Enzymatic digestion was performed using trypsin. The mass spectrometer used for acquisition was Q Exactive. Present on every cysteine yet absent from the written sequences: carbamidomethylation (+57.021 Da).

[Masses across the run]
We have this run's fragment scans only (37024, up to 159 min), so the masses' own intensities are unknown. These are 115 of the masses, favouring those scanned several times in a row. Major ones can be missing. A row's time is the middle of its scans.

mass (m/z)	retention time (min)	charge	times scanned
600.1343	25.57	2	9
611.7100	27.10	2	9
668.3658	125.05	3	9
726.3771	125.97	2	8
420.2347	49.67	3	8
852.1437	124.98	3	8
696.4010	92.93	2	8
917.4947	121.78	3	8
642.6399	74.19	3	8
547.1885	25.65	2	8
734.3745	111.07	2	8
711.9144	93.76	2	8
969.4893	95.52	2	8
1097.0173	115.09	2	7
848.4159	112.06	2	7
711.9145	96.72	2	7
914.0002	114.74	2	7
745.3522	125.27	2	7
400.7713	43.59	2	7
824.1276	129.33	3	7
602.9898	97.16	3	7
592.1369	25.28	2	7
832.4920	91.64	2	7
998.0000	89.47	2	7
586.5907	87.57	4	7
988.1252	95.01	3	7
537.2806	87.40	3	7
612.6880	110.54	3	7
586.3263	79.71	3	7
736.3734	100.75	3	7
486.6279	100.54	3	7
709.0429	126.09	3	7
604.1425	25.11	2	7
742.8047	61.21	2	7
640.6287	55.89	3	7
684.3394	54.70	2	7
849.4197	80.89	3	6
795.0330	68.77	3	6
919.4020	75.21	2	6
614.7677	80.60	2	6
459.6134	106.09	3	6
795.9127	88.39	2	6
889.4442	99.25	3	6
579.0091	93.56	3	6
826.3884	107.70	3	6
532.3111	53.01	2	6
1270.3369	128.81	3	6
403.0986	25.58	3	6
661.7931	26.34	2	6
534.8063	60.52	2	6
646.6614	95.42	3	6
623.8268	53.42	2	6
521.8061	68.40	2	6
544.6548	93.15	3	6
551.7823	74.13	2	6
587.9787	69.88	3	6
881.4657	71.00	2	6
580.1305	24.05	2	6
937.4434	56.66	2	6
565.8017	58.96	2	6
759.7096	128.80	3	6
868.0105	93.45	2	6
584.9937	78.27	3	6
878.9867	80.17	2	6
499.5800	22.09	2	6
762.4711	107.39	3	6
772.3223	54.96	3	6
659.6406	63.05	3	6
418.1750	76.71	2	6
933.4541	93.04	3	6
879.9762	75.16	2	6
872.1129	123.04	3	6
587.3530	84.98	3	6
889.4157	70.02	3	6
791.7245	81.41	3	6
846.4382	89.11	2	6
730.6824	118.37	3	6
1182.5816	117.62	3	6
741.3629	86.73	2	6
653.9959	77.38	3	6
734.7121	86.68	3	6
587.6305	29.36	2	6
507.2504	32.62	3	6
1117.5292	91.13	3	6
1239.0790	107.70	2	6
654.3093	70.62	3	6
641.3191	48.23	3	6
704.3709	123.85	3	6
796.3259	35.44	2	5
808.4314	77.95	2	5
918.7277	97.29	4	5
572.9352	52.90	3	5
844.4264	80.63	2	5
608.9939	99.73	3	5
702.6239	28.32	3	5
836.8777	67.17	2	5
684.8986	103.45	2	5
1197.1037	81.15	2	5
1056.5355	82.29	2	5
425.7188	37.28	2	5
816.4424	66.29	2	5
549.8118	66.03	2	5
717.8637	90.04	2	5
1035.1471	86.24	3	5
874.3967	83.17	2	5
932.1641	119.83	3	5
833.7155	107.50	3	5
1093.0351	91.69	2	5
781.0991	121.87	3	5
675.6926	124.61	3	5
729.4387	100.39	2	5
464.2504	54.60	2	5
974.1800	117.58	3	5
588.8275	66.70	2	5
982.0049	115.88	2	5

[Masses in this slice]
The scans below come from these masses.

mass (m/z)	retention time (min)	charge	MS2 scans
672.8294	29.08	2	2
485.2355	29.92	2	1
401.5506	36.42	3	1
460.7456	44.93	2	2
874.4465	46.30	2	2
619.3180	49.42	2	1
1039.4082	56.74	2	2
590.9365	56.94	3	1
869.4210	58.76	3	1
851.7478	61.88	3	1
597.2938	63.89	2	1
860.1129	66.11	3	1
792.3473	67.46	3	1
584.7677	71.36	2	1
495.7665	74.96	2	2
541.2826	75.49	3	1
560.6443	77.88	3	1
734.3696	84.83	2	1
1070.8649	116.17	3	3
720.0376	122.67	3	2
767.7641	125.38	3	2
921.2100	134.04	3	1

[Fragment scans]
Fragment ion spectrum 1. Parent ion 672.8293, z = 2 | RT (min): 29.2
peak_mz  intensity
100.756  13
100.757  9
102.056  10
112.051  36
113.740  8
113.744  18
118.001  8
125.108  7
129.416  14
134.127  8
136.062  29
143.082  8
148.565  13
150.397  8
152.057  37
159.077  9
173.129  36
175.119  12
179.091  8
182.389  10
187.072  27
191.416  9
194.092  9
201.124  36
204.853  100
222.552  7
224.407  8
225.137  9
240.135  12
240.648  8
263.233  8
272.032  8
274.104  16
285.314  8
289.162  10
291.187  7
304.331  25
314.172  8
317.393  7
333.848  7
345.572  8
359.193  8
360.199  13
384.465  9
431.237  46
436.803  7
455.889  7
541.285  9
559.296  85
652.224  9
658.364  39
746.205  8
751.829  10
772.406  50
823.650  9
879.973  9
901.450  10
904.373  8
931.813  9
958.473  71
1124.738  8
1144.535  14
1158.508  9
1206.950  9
Peptide: LSGEGENVQAANR (99%)
Fragment assignments: {"imm(E)": 102.06, "a2": 173.13, "y1": 175.12, "b2": 201.12, "b3-H2O": 240.14, "internal SGE": 274.10, "y2": 289.16, "y3": 360.20, "y4": 431.24, "y5": 559.30, "y6": 658.36, "y7": 772.41, "y8": 901.45, "y9": 958.47, "y11": 1144.54}

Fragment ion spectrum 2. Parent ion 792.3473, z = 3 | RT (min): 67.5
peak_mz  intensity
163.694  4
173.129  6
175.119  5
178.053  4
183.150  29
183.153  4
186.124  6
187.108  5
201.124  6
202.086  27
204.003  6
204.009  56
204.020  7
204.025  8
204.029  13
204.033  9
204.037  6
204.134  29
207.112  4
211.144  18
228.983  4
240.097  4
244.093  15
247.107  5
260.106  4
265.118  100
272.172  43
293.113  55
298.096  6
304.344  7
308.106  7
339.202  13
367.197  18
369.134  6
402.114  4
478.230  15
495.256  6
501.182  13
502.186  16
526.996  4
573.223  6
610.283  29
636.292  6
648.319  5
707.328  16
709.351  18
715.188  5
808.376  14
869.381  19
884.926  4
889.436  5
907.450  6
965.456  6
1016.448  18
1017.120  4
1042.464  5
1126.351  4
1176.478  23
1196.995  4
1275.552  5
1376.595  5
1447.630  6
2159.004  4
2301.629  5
Peptide: YEPLQCHATVCFCVDQYGK (99%)
Fragment assignments: {"internal TV-CO": 173.13, "internal PL-CO": 183.15, "y2-H2O": 186.12, "y2-NH3": 187.11, "internal TV": 201.12, "y2": 204.13, "internal PL": 211.14, "internal DQ": 244.09, "internal VC": 260.11, "a2": 265.12, "b2": 293.11, "internal CH": 298.10, "internal CF": 308.11, "internal PLQ": 339.20, "y3": 367.20, "internal CHA": 369.13, "y4-NH3": 478.23, "y4": 495.26, "y5": 610.28, "internal PLQCH": 636.29, "internal PLQCHA": 707.33, "y6": 709.35, "y7": 869.38, "y8": 1016.45, "y9": 1176.48, "y10": 1275.55, "y11": 1376.60, "y12": 1447.63}

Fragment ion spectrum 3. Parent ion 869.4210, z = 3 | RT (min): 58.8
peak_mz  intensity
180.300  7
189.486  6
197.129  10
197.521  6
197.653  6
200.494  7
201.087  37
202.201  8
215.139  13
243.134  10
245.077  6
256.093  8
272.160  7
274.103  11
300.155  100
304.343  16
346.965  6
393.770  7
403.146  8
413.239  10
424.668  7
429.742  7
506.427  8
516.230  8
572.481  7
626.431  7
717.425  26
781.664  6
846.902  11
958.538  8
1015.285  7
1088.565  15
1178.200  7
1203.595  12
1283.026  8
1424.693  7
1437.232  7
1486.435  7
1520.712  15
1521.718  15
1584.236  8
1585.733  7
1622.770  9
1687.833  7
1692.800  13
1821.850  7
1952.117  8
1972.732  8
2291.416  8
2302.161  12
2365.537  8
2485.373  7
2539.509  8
Peptide: VAELDSAVEATSTEDQQDTEALRK (90%)
Fragment assignments: {"internal DSA-H2O": 256.09, "a3": 272.16, "internal DSA": 274.10, "b3": 300.16, "b4": 413.24, "y6": 717.43, "y15^2+": 846.90, "y9": 1088.57, "y10": 1203.60, "y13": 1520.71, "y13 isotope": 1521.72, "y15": 1692.80, "y16": 1821.85}

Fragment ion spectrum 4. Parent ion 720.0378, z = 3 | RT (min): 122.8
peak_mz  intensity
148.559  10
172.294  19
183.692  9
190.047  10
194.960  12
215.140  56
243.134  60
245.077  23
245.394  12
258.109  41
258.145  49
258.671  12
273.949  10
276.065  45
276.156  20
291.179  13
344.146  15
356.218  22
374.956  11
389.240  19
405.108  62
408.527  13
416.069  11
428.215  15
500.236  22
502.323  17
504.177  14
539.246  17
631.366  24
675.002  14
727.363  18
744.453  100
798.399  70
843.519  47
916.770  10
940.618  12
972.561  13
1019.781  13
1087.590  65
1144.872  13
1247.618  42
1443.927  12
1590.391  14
Peptide: none found

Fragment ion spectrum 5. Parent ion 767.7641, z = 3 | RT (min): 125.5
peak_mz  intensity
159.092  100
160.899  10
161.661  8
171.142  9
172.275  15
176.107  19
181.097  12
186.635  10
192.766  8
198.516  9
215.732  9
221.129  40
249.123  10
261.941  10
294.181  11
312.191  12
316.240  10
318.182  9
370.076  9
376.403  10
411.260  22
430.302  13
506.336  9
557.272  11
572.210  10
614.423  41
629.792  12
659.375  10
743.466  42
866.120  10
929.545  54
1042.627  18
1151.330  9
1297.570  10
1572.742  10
Peptide: FTPTLVITEEQLWEALGIIK (90%)
Fragment assignments: {"imm(W)": 159.09, "a2": 221.13, "b2": 249.12, "internal PTL-H2O": 294.18, "internal PTL": 312.19, "a3": 318.18, "internal PTLV": 411.26, "y4": 430.30, "internal EQLW": 557.27, "y6": 614.42, "b6": 659.38, "y7": 743.47, "y8": 929.55, "y9": 1042.63}

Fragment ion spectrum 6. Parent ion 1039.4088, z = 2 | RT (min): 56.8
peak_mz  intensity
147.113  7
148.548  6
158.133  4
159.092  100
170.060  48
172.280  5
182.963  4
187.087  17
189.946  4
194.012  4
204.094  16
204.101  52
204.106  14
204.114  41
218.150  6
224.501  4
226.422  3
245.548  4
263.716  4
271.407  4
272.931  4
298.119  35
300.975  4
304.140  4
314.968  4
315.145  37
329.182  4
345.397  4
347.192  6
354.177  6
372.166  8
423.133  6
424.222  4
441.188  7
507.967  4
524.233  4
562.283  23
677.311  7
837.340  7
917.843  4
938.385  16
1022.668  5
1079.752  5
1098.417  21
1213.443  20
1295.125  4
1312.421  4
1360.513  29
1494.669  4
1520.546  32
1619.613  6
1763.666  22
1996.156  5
Peptide: WQGSVCFDCTCDSQEAK (75%); other (25%)
Fragment assignments: {"y1": 147.11, "imm(W)": 159.09, "y2": 218.15, "b2-NH3": 298.12, "b2": 315.15, "y3-H2O": 329.18, "y3": 347.19, "b3": 372.17, "internal CFD": 423.13, "b4-H2O": 441.19, "y5": 562.28, "y6": 677.31, "y7": 837.34, "y8": 938.39, "y9": 1098.42, "y10": 1213.44, "y11": 1360.51, "y12": 1520.55, "y13": 1619.61, "y15": 1763.67}

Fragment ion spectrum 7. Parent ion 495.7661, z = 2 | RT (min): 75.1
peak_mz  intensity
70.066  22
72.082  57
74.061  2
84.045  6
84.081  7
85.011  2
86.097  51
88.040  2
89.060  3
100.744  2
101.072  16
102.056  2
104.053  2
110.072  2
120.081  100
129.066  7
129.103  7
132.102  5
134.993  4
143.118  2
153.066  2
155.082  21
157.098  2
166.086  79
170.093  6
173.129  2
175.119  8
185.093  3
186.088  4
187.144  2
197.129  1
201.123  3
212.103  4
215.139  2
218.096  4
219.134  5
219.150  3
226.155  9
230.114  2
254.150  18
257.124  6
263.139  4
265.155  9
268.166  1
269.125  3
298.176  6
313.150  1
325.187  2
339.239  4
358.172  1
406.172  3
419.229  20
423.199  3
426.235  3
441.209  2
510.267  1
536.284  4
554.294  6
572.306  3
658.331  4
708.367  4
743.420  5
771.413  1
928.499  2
Peptide: AGQTTLPGVF (99%)
Fragment assignments: {"imm(P)": 70.07, "imm(V)": 72.08, "imm(T)": 74.06, "imm(Q-NH3)": 84.05, "imm(L/I)": 86.10, "a2": 101.07, "imm(F)": 120.08, "b2": 129.07, "internal GV-CO": 129.10, "internal PG": 155.08, "internal GV": 157.10, "y1": 166.09, "internal GQ": 186.09, "internal TL-CO": 187.14, "internal TL-H2O": 197.13, "internal QT-H2O": 212.10, "internal TL": 215.14, "internal QT": 230.11, "internal PGV": 254.15, "b3": 257.12, "y2": 265.16, "internal LPG": 268.17, "b4": 358.17, "y4": 419.23, "b5-H2O": 441.21, "b6-H2O": 554.29, "b6": 572.31, "b8-H2O": 708.37}

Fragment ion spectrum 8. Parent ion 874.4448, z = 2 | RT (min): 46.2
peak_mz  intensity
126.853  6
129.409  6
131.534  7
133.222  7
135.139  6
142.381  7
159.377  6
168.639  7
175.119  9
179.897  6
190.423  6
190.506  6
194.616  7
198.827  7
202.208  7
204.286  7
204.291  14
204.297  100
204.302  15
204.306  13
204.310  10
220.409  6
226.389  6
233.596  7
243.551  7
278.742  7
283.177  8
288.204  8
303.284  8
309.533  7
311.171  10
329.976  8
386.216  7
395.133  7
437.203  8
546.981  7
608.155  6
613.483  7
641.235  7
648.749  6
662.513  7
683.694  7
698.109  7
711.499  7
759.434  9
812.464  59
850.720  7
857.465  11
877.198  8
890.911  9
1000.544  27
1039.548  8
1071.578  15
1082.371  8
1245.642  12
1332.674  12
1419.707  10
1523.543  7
Peptide: VGTASSSSASTPAVQELR (90%)
Fragment assignments: {"y1": 175.12, "y2": 288.20, "b4-H2O": 311.17, "y7": 812.46, "y9": 1000.54, "y10": 1071.58, "y12": 1245.64, "y13": 1332.67, "y14": 1419.71}

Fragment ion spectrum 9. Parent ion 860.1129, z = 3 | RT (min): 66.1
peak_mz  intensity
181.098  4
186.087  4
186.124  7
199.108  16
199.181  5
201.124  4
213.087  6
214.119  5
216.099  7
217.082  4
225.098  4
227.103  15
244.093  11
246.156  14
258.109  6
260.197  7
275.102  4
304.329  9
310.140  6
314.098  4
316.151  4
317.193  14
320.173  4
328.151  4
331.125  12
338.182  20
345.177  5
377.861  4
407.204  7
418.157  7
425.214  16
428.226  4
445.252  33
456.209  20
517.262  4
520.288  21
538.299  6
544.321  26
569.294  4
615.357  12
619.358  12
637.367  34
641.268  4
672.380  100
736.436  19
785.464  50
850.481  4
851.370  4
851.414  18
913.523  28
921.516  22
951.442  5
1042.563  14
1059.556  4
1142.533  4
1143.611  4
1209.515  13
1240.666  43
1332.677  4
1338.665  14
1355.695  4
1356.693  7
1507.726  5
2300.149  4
Peptide: SLHSIVVNASSQDPTEQLGAVQAAR (99%)
Fragment assignments: {"internal PT-H2O": 181.10, "internal NA": 186.09, "internal VN-CO": 186.12, "internal PT": 199.11, "b2": 201.12, "internal DP": 213.09, "internal VN": 214.12, "internal SQ": 216.10, "internal HS": 225.10, "internal QD": 244.09, "y2": 246.16, "internal EQ": 258.11, "internal PTE-H2O": 310.14, "y3": 317.19, "b3-H2O": 320.17, "internal PTE": 328.15, "internal SQD": 331.13, "b3": 338.18, "b4-H2O": 407.20, "internal SSQD": 418.16, "b4": 425.21, "y4-NH3": 428.23, "y4": 445.25, "internal PTEQ": 456.21, "b5-H2O": 520.29, "b5": 538.30, "y5": 544.32, "internal PTEQL": 569.29, "y6": 615.36, "b6-H2O": 619.36, "b6": 637.37, "y7": 672.38, "b7": 736.44, "y8": 785.46, "b8": 850.48, "y9": 913.52, "b9": 921.52, "y10": 1042.56, "y11": 1143.61, "y12": 1240.67, "b13": 1338.67, "y13": 1355.70, "y13 isotope": 1356.69}

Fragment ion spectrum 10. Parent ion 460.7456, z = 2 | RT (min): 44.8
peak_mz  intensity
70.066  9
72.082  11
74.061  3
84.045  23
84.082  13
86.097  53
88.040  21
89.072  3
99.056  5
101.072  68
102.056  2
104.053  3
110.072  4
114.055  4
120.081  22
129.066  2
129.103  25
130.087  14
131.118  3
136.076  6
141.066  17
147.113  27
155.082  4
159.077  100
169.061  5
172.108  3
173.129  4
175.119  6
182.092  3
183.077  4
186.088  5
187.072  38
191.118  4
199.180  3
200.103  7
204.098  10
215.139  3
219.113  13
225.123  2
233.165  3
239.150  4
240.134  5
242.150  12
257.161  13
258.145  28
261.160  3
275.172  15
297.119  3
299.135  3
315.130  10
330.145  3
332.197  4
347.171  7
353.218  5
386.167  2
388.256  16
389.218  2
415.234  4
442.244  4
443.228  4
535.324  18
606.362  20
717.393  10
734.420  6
Peptide: DAQAFLQK (99%)
Fragment assignments: {"imm(Q-NH3)": 84.05, "imm(K-NH3)": 84.08, "imm(L/I)": 86.10, "a1": 88.04, "imm(Q)": 101.07, "imm(F)": 120.08, "y1-H2O": 129.10, "y1-NH3": 130.09, "y1": 147.11, "a2": 159.08, "b2-H2O": 169.06, "internal AQ-CO": 172.11, "b2": 187.07, "internal AF-CO": 191.12, "internal AQ": 200.10, "internal AF": 219.11, "internal FL-CO": 233.17, "internal LQ": 242.15, "y2-H2O": 257.16, "y2-NH3": 258.15, "internal FL": 261.16, "y2": 275.17, "b3-H2O": 297.12, "b3": 315.13, "internal AFL": 332.20, "internal QAF": 347.17, "b4": 386.17, "y3": 388.26, "internal FLQ": 389.22, "y4": 535.32, "y5": 606.36, "y6-NH3": 717.39, "y6": 734.42}

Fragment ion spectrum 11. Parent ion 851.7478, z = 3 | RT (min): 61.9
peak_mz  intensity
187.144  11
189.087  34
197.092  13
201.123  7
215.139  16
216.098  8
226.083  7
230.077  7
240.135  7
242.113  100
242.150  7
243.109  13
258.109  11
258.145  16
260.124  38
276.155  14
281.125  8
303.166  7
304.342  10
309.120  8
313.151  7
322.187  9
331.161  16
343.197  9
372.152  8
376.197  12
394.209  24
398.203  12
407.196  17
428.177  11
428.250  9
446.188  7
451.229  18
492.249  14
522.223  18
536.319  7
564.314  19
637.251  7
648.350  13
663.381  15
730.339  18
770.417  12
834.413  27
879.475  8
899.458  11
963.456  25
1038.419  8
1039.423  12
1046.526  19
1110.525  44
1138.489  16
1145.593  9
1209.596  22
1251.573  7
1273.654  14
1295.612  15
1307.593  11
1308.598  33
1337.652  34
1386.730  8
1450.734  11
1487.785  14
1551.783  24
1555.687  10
Peptide: STAADNQNTVTIQVFEGERPM(+15.99)TK (90%); STAADNQNTVTIQVFEGERP(+15.99)MTK (5%)
Fragment assignments for the first candidate: {"internal TI-CO": 187.14, "b2": 189.09, "internal TV": 201.12, "internal TI": 215.14, "internal NT": 216.10, "internal DN": 230.08, "b3-H2O": 242.11, "internal IQ": 242.15, "internal NQ": 243.11, "internal AAD": 258.11, "b3": 260.12, "a4": 303.17, "b4-H2O": 313.15, "b4": 331.16, "internal TIQ": 343.20, "internal AADN": 372.15, "b5-H2O": 428.18, "y4-CH4SO": 428.25, "b5": 446.19, "y4": 492.25, "y5": 648.35, "y7-CH4SO": 770.42, "y7": 834.41, "y8-CH4SO": 899.46, "y8": 963.46, "y9-CH4SO": 1046.53, "y9": 1110.53, "y10-CH4SO": 1145.59, "y10": 1209.60, "y11-CH4SO": 1273.65, "y11": 1337.65, "y12-CH4SO": 1386.73, "y12": 1450.73, "y13-CH4SO": 1487.79, "y13": 1551.78}

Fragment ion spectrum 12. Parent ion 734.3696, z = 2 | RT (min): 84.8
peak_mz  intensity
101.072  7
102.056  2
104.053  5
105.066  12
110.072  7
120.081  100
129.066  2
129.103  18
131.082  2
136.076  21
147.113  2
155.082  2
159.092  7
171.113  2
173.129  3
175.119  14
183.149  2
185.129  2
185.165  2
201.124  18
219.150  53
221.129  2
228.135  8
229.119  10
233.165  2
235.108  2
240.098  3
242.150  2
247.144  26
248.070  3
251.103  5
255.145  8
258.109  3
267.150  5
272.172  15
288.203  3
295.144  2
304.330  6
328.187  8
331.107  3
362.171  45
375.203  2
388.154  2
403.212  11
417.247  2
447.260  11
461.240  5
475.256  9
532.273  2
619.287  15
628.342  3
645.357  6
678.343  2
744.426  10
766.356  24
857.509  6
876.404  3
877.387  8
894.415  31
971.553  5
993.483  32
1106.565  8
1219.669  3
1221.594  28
Peptide: FVDIVQFSEMPR (99%)
Fragment assignments: {"imm(Q)": 101.07, "imm(E)": 102.06, "imm(M)": 104.05, "imm(F)": 120.08, "y1": 175.12, "internal DI-CO": 201.12, "a2": 219.15, "internal VQ": 228.14, "internal DI": 229.12, "internal FS": 235.11, "b2": 247.14, "y2-NH3": 255.15, "y2": 272.17, "internal VDI": 328.19, "b3": 362.17, "internal VQF": 375.20, "y3": 403.21, "a4": 447.26, "b4": 475.26, "y5": 619.29, "y6": 766.36, "y7-H2O": 876.40, "y7-NH3": 877.39, "y7": 894.42, "y8": 993.48, "y9": 1106.57, "y10": 1221.59}

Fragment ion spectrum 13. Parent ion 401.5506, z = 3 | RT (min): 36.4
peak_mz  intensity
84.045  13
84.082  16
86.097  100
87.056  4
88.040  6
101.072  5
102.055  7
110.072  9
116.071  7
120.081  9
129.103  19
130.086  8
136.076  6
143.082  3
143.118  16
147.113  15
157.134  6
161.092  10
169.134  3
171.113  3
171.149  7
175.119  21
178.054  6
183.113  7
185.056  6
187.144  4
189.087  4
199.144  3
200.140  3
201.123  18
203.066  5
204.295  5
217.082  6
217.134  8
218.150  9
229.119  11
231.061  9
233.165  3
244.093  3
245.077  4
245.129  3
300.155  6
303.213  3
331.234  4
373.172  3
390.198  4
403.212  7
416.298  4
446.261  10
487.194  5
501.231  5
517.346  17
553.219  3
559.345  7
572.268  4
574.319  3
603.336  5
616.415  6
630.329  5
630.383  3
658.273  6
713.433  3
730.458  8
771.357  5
Peptide: LDDENVTLKR (99%)
Fragment assignments: {"imm(E-H2O)": 84.05, "imm(K-NH3)": 84.08, "imm(L/I)": 86.10, "imm(N)": 87.06, "imm(D)": 88.04, "imm(E)": 102.06, "y1": 175.12, "y3-NH3^2+": 200.14, "a2": 201.12, "b2": 229.12, "y2": 303.21, "y3": 416.30, "y4": 517.35, "y5": 616.42, "y6-NH3": 713.43, "y6": 730.46}

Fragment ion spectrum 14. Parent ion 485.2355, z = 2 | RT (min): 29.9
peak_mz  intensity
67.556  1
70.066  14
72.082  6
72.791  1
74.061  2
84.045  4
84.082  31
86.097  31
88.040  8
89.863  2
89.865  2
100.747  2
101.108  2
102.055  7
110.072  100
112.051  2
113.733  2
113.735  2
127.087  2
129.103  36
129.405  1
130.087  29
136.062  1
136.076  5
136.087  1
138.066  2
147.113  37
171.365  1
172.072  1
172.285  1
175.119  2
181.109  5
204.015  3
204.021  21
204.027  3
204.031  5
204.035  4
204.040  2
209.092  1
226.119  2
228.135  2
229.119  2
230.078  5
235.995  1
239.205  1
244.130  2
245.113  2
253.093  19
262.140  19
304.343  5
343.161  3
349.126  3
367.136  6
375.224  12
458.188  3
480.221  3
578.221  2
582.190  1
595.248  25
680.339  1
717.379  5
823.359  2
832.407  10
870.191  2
Peptide: HDNLDLDK (99%)
Fragment assignments: {"imm(K-NH3)": 84.08, "imm(L/I)": 86.10, "imm(D)": 88.04, "imm(K)": 101.11, "imm(H)": 110.07, "y1-H2O": 129.10, "y1-NH3": 130.09, "y1": 147.11, "internal NL": 228.14, "internal LD": 229.12, "internal DN": 230.08, "y2-H2O": 244.13, "y2-NH3": 245.11, "b2": 253.09, "y2": 262.14, "internal DNL": 343.16, "b3-H2O": 349.13, "b3": 367.14, "y3": 375.22, "internal DNLD": 458.19, "b4": 480.22, "b5-NH3": 578.22, "b5": 595.25, "y6": 717.38, "b7": 823.36, "y7": 832.41}

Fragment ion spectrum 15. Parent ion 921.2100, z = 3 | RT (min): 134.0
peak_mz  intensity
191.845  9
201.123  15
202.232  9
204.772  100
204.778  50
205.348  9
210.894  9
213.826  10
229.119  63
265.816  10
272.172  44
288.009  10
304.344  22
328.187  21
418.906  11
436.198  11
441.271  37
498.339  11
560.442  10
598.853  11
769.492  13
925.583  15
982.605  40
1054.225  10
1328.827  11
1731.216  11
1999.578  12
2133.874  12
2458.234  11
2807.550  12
Peptide: DIVLLDVTPLSLGVETLGGVATVLIPR picked at isotope +1 (90%)
Fragment assignments: {"a2": 201.12, "b2": 229.12, "y2": 272.17, "b3": 328.19, "b4": 441.27, "y4": 498.34, "y7": 769.49, "y9": 925.58, "y10": 982.61}

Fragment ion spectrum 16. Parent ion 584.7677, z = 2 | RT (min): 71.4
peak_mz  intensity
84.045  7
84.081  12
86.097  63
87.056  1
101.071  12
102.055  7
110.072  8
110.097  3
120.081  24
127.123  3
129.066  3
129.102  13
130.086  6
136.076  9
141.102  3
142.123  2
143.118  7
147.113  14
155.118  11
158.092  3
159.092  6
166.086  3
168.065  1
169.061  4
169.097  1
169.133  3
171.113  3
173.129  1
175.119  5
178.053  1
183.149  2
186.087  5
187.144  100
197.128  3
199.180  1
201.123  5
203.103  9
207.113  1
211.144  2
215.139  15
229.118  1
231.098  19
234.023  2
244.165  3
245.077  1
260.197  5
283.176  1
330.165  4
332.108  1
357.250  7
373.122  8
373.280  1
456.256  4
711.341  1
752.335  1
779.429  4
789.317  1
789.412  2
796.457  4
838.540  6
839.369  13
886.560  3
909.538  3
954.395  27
Peptide: TLDSWRDEF (95%)
Fragment assignments: {"imm(E-H2O)": 84.05, "imm(L/I)": 86.10, "imm(E)": 102.06, "imm(F)": 120.08, "imm(W)": 159.09, "y1": 166.09, "a2": 187.14, "b2-H2O": 197.13, "internal LD-CO": 201.12, "b2": 215.14, "internal LD": 229.12, "internal DE": 245.08, "b3": 330.17, "y5": 752.34, "y6": 839.37, "y7": 954.40}

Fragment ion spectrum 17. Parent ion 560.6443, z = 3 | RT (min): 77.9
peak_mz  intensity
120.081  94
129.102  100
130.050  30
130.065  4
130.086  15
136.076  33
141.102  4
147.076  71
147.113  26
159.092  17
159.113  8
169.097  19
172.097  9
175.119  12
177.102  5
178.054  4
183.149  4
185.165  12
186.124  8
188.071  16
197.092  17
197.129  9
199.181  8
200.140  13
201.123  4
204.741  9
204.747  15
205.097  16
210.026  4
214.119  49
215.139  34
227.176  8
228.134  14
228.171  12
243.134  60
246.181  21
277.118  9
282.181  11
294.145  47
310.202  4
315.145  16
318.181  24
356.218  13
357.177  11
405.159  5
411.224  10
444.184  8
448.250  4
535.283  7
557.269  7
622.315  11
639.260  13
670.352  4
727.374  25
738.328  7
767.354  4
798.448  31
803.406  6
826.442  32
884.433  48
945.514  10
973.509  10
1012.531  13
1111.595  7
Peptide: VNLEIVKPFCAYVK (90%)
Fragment assignments: {"imm(F)": 120.08, "y1-H2O": 129.10, "y1-NH3": 130.09, "imm(Y)": 136.08, "y1": 147.11, "a2": 186.12, "b2-NH3": 197.09, "b2": 214.12, "y2-H2O": 228.17, "y2": 246.18, "internal LEI": 356.22, "internal NLE": 357.18, "internal PFC": 405.16, "internal PFCAY": 639.26, "internal PFCAYV": 738.33, "y7": 884.43, "y8": 1012.53, "y9": 1111.60}

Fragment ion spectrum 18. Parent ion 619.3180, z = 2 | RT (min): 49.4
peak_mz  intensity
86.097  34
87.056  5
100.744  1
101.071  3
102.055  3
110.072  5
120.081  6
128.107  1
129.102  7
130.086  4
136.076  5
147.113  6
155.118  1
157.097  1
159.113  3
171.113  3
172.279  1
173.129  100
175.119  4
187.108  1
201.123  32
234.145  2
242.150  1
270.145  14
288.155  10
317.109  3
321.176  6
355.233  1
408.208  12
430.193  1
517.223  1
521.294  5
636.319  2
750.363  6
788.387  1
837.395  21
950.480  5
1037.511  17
Peptide: SLSLSNDISSSK (99%)
Fragment assignments: {"imm(L/I)": 86.10, "imm(N)": 87.06, "y1-H2O": 129.10, "y1-NH3": 130.09, "y1": 147.11, "a2": 173.13, "b2": 201.12, "y2": 234.15, "b3-H2O": 270.15, "b3": 288.16, "internal SND": 317.11, "y3": 321.18, "y4": 408.21, "internal LSND": 430.19, "y5": 521.29, "y6": 636.32, "y7": 750.36, "y8": 837.40, "y9": 950.48, "y10": 1037.51}

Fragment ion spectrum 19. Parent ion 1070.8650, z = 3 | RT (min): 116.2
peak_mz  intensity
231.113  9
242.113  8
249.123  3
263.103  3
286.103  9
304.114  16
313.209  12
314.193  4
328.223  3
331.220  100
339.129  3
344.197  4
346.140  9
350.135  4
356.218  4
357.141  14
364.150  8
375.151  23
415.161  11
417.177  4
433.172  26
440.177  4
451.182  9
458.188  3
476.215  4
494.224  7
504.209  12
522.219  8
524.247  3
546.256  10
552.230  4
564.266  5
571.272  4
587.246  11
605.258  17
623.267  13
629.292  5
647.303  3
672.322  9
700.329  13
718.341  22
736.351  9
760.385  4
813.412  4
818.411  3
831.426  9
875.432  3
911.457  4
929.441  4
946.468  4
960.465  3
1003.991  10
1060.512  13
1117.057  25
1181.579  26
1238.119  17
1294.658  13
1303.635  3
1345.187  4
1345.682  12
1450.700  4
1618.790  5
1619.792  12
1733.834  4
Peptide: ATSDFTLLELNNAANPAFNLFWAGWDRR (90%)
Fragment assignments: {"internal FT-H2O": 231.11, "b3-H2O": 242.11, "internal FT": 249.12, "internal DF": 263.10, "internal TSD-H2O": 286.10, "internal TSD": 304.11, "y2-H2O": 313.21, "y2-NH3": 314.19, "internal TLL": 328.22, "y2": 331.22, "internal DFT-H2O": 346.14, "internal SDF": 350.14, "internal LLE": 356.22, "b4-H2O": 357.14, "internal DFT": 364.15, "b4": 375.15, "internal TSDF": 451.18, "a5": 494.22, "b5-H2O": 504.21, "b5": 522.22, "b6-H2O": 605.26, "b6": 623.27, "y5-NH3": 672.32, "b7-H2O": 718.34, "b7": 736.35, "y6": 760.39, "y13^2+": 818.41, "b8-H2O": 831.43, "y14^2+": 875.43, "y7-NH3": 929.44, "y7": 946.47, "b9-H2O": 960.47, "y18^2+": 1060.51, "y19^2+": 1117.06, "y20^2+": 1181.58, "y21^2+": 1238.12, "y22^2+": 1294.66, "y10-NH3": 1303.64, "y23^2+": 1345.19, "y11-NH3": 1450.70, "y13-NH3": 1618.79}

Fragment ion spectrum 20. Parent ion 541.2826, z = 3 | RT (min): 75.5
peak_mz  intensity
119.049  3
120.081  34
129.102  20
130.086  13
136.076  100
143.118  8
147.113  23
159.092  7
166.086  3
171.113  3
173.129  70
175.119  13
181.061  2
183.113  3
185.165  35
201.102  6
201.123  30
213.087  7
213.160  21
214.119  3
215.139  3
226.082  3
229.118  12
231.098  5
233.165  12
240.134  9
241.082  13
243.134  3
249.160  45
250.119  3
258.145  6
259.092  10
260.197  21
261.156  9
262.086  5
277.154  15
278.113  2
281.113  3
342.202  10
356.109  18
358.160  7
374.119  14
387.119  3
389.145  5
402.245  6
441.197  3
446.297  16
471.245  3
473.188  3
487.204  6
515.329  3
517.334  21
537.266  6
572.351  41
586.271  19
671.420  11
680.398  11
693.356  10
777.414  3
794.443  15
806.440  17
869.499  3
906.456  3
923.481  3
Peptide: IVEEDIENYASVIK (99%)
Fragment assignments: {"y1-H2O": 129.10, "y1-NH3": 130.09, "imm(Y)": 136.08, "y1": 147.11, "a2": 185.17, "b2": 213.16, "y4-NH3^2+": 215.14, "internal ASV-H2O": 240.13, "internal ASV": 258.15, "y2": 260.20, "b3": 342.20, "internal EED-H2O": 356.11, "internal VEE": 358.16, "internal EED": 374.12, "y4": 446.30, "b4": 471.25, "internal VEED": 473.19, "internal EEDI": 487.20, "y5": 517.33, "b5": 586.27, "y6": 680.40, "y7-NH3": 777.41, "y7": 794.44, "y8-NH3": 906.46, "y8": 923.48}

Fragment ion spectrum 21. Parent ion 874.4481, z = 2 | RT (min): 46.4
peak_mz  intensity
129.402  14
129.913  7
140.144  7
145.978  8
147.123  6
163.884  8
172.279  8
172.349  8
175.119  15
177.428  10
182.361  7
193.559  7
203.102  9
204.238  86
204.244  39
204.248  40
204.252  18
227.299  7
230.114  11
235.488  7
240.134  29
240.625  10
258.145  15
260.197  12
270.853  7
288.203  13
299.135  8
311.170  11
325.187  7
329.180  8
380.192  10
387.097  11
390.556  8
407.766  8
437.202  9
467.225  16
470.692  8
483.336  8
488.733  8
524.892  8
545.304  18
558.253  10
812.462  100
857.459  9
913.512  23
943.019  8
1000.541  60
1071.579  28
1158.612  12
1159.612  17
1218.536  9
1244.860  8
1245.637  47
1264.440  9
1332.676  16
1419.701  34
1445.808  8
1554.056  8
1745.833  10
The same precursor as scan 8 and at about the same time. Shared peaks include that scan's y1, y2, y7, y9, y10, y12, y13 and y14.
Peptide: VGTASSSSASTPAVQELR (99%)
Fragment assignments: {"y1": 175.12, "internal GTA": 230.11, "b3-H2O": 240.13, "b3": 258.15, "y2": 288.20, "b4-H2O": 311.17, "b4": 329.18, "y4": 545.30, "y7": 812.46, "y8": 913.51, "y9": 1000.54, "y10": 1071.58, "y11": 1158.61, "y11 isotope": 1159.61, "y12": 1245.64, "y13": 1332.68, "y14": 1419.70}

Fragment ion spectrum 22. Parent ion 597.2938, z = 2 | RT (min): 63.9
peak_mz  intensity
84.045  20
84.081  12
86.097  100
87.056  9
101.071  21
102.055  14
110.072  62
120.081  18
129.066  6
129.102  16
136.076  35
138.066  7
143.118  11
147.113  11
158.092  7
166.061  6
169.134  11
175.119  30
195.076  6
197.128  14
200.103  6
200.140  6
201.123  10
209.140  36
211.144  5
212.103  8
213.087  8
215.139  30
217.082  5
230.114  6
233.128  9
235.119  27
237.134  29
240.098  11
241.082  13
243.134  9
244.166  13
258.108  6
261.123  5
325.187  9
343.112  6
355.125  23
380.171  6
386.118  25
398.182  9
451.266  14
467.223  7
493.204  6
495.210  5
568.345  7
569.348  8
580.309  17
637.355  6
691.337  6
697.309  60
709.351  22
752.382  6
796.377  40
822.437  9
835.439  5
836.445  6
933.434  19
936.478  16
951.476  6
Peptide: QENLEEYLR (99%)
Fragment assignments: {"imm(E-H2O)": 84.05, "imm(L/I)": 86.10, "imm(N)": 87.06, "a1": 101.07, "imm(E)": 102.06, "imm(Y)": 136.08, "y1-NH3": 158.09, "y1": 175.12, "a2": 230.11, "b2-H2O": 240.10, "b2-NH3": 241.08, "b2": 258.11, "b3-NH3": 355.13, "y3": 451.27, "b4-H2O": 467.22, "y4": 580.31, "y5-H2O": 691.34, "y5": 709.35, "y6": 822.44, "y7": 936.48}

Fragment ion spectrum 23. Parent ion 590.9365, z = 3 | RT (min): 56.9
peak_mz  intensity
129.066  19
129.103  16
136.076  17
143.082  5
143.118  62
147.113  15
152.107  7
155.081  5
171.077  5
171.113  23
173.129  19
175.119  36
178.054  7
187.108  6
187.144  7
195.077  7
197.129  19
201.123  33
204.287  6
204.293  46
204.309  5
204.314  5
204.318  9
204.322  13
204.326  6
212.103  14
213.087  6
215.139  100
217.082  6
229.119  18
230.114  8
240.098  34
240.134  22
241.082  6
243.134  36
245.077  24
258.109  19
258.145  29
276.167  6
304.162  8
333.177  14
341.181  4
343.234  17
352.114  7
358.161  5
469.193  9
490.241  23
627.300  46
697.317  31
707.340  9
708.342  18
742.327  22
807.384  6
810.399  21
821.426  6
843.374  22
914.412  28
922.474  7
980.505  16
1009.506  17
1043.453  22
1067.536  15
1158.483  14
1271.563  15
Peptide: LEQEIDEATDHWER (99%)
Fragment assignments: {"y1": 175.12, "a2": 215.14, "b2": 243.13, "y2": 304.16, "internal EID": 358.16, "y3": 490.24, "y4": 627.30, "y5": 742.33, "y6": 843.37, "y7": 914.41, "y8": 1043.45, "y9": 1158.48, "y10": 1271.56}
Looks chimeric with: ISGLIYEETR (2+, m/z 590.81): b2 201.12, b3 258.15, y2 276.17, y5 697.32, y6 810.40, y8 980.51, y9 1067.54

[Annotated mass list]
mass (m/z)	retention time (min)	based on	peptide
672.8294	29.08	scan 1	LSGEGENVQAANR
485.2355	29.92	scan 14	HDNLDLDK
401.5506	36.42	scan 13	LDDENVTLKR
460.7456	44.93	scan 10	DAQAFLQK
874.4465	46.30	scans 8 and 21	VGTASSSSASTPAVQELR
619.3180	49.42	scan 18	SLSLSNDISSSK
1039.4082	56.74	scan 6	WQGSVCFDCTCDSQEAK (uncertain)
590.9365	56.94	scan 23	LEQEIDEATDHWER
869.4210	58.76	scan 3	VAELDSAVEATSTEDQQDTEALRK
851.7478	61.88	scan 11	STAADNQNTVTIQVFEGERPM(+15.99)TK (site uncertain)
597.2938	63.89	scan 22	QENLEEYLR
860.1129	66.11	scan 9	SLHSIVVNASSQDPTEQLGAVQAAR
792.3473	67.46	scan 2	YEPLQCHATVCFCVDQYGK
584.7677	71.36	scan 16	TLDSWRDEF
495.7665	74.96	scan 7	AGQTTLPGVF
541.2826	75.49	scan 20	IVEEDIENYASVIK
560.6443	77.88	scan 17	VNLEIVKPFCAYVK
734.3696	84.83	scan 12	FVDIVQFSEMPR
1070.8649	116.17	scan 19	ATSDFTLLELNNAANPAFNLFWAGWDRR
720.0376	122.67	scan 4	unassigned
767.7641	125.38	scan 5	FTPTLVITEEQLWEALGIIK
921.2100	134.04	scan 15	DIVLLDVTPLSLGVETLGGVATVLIPR picked at isotope +1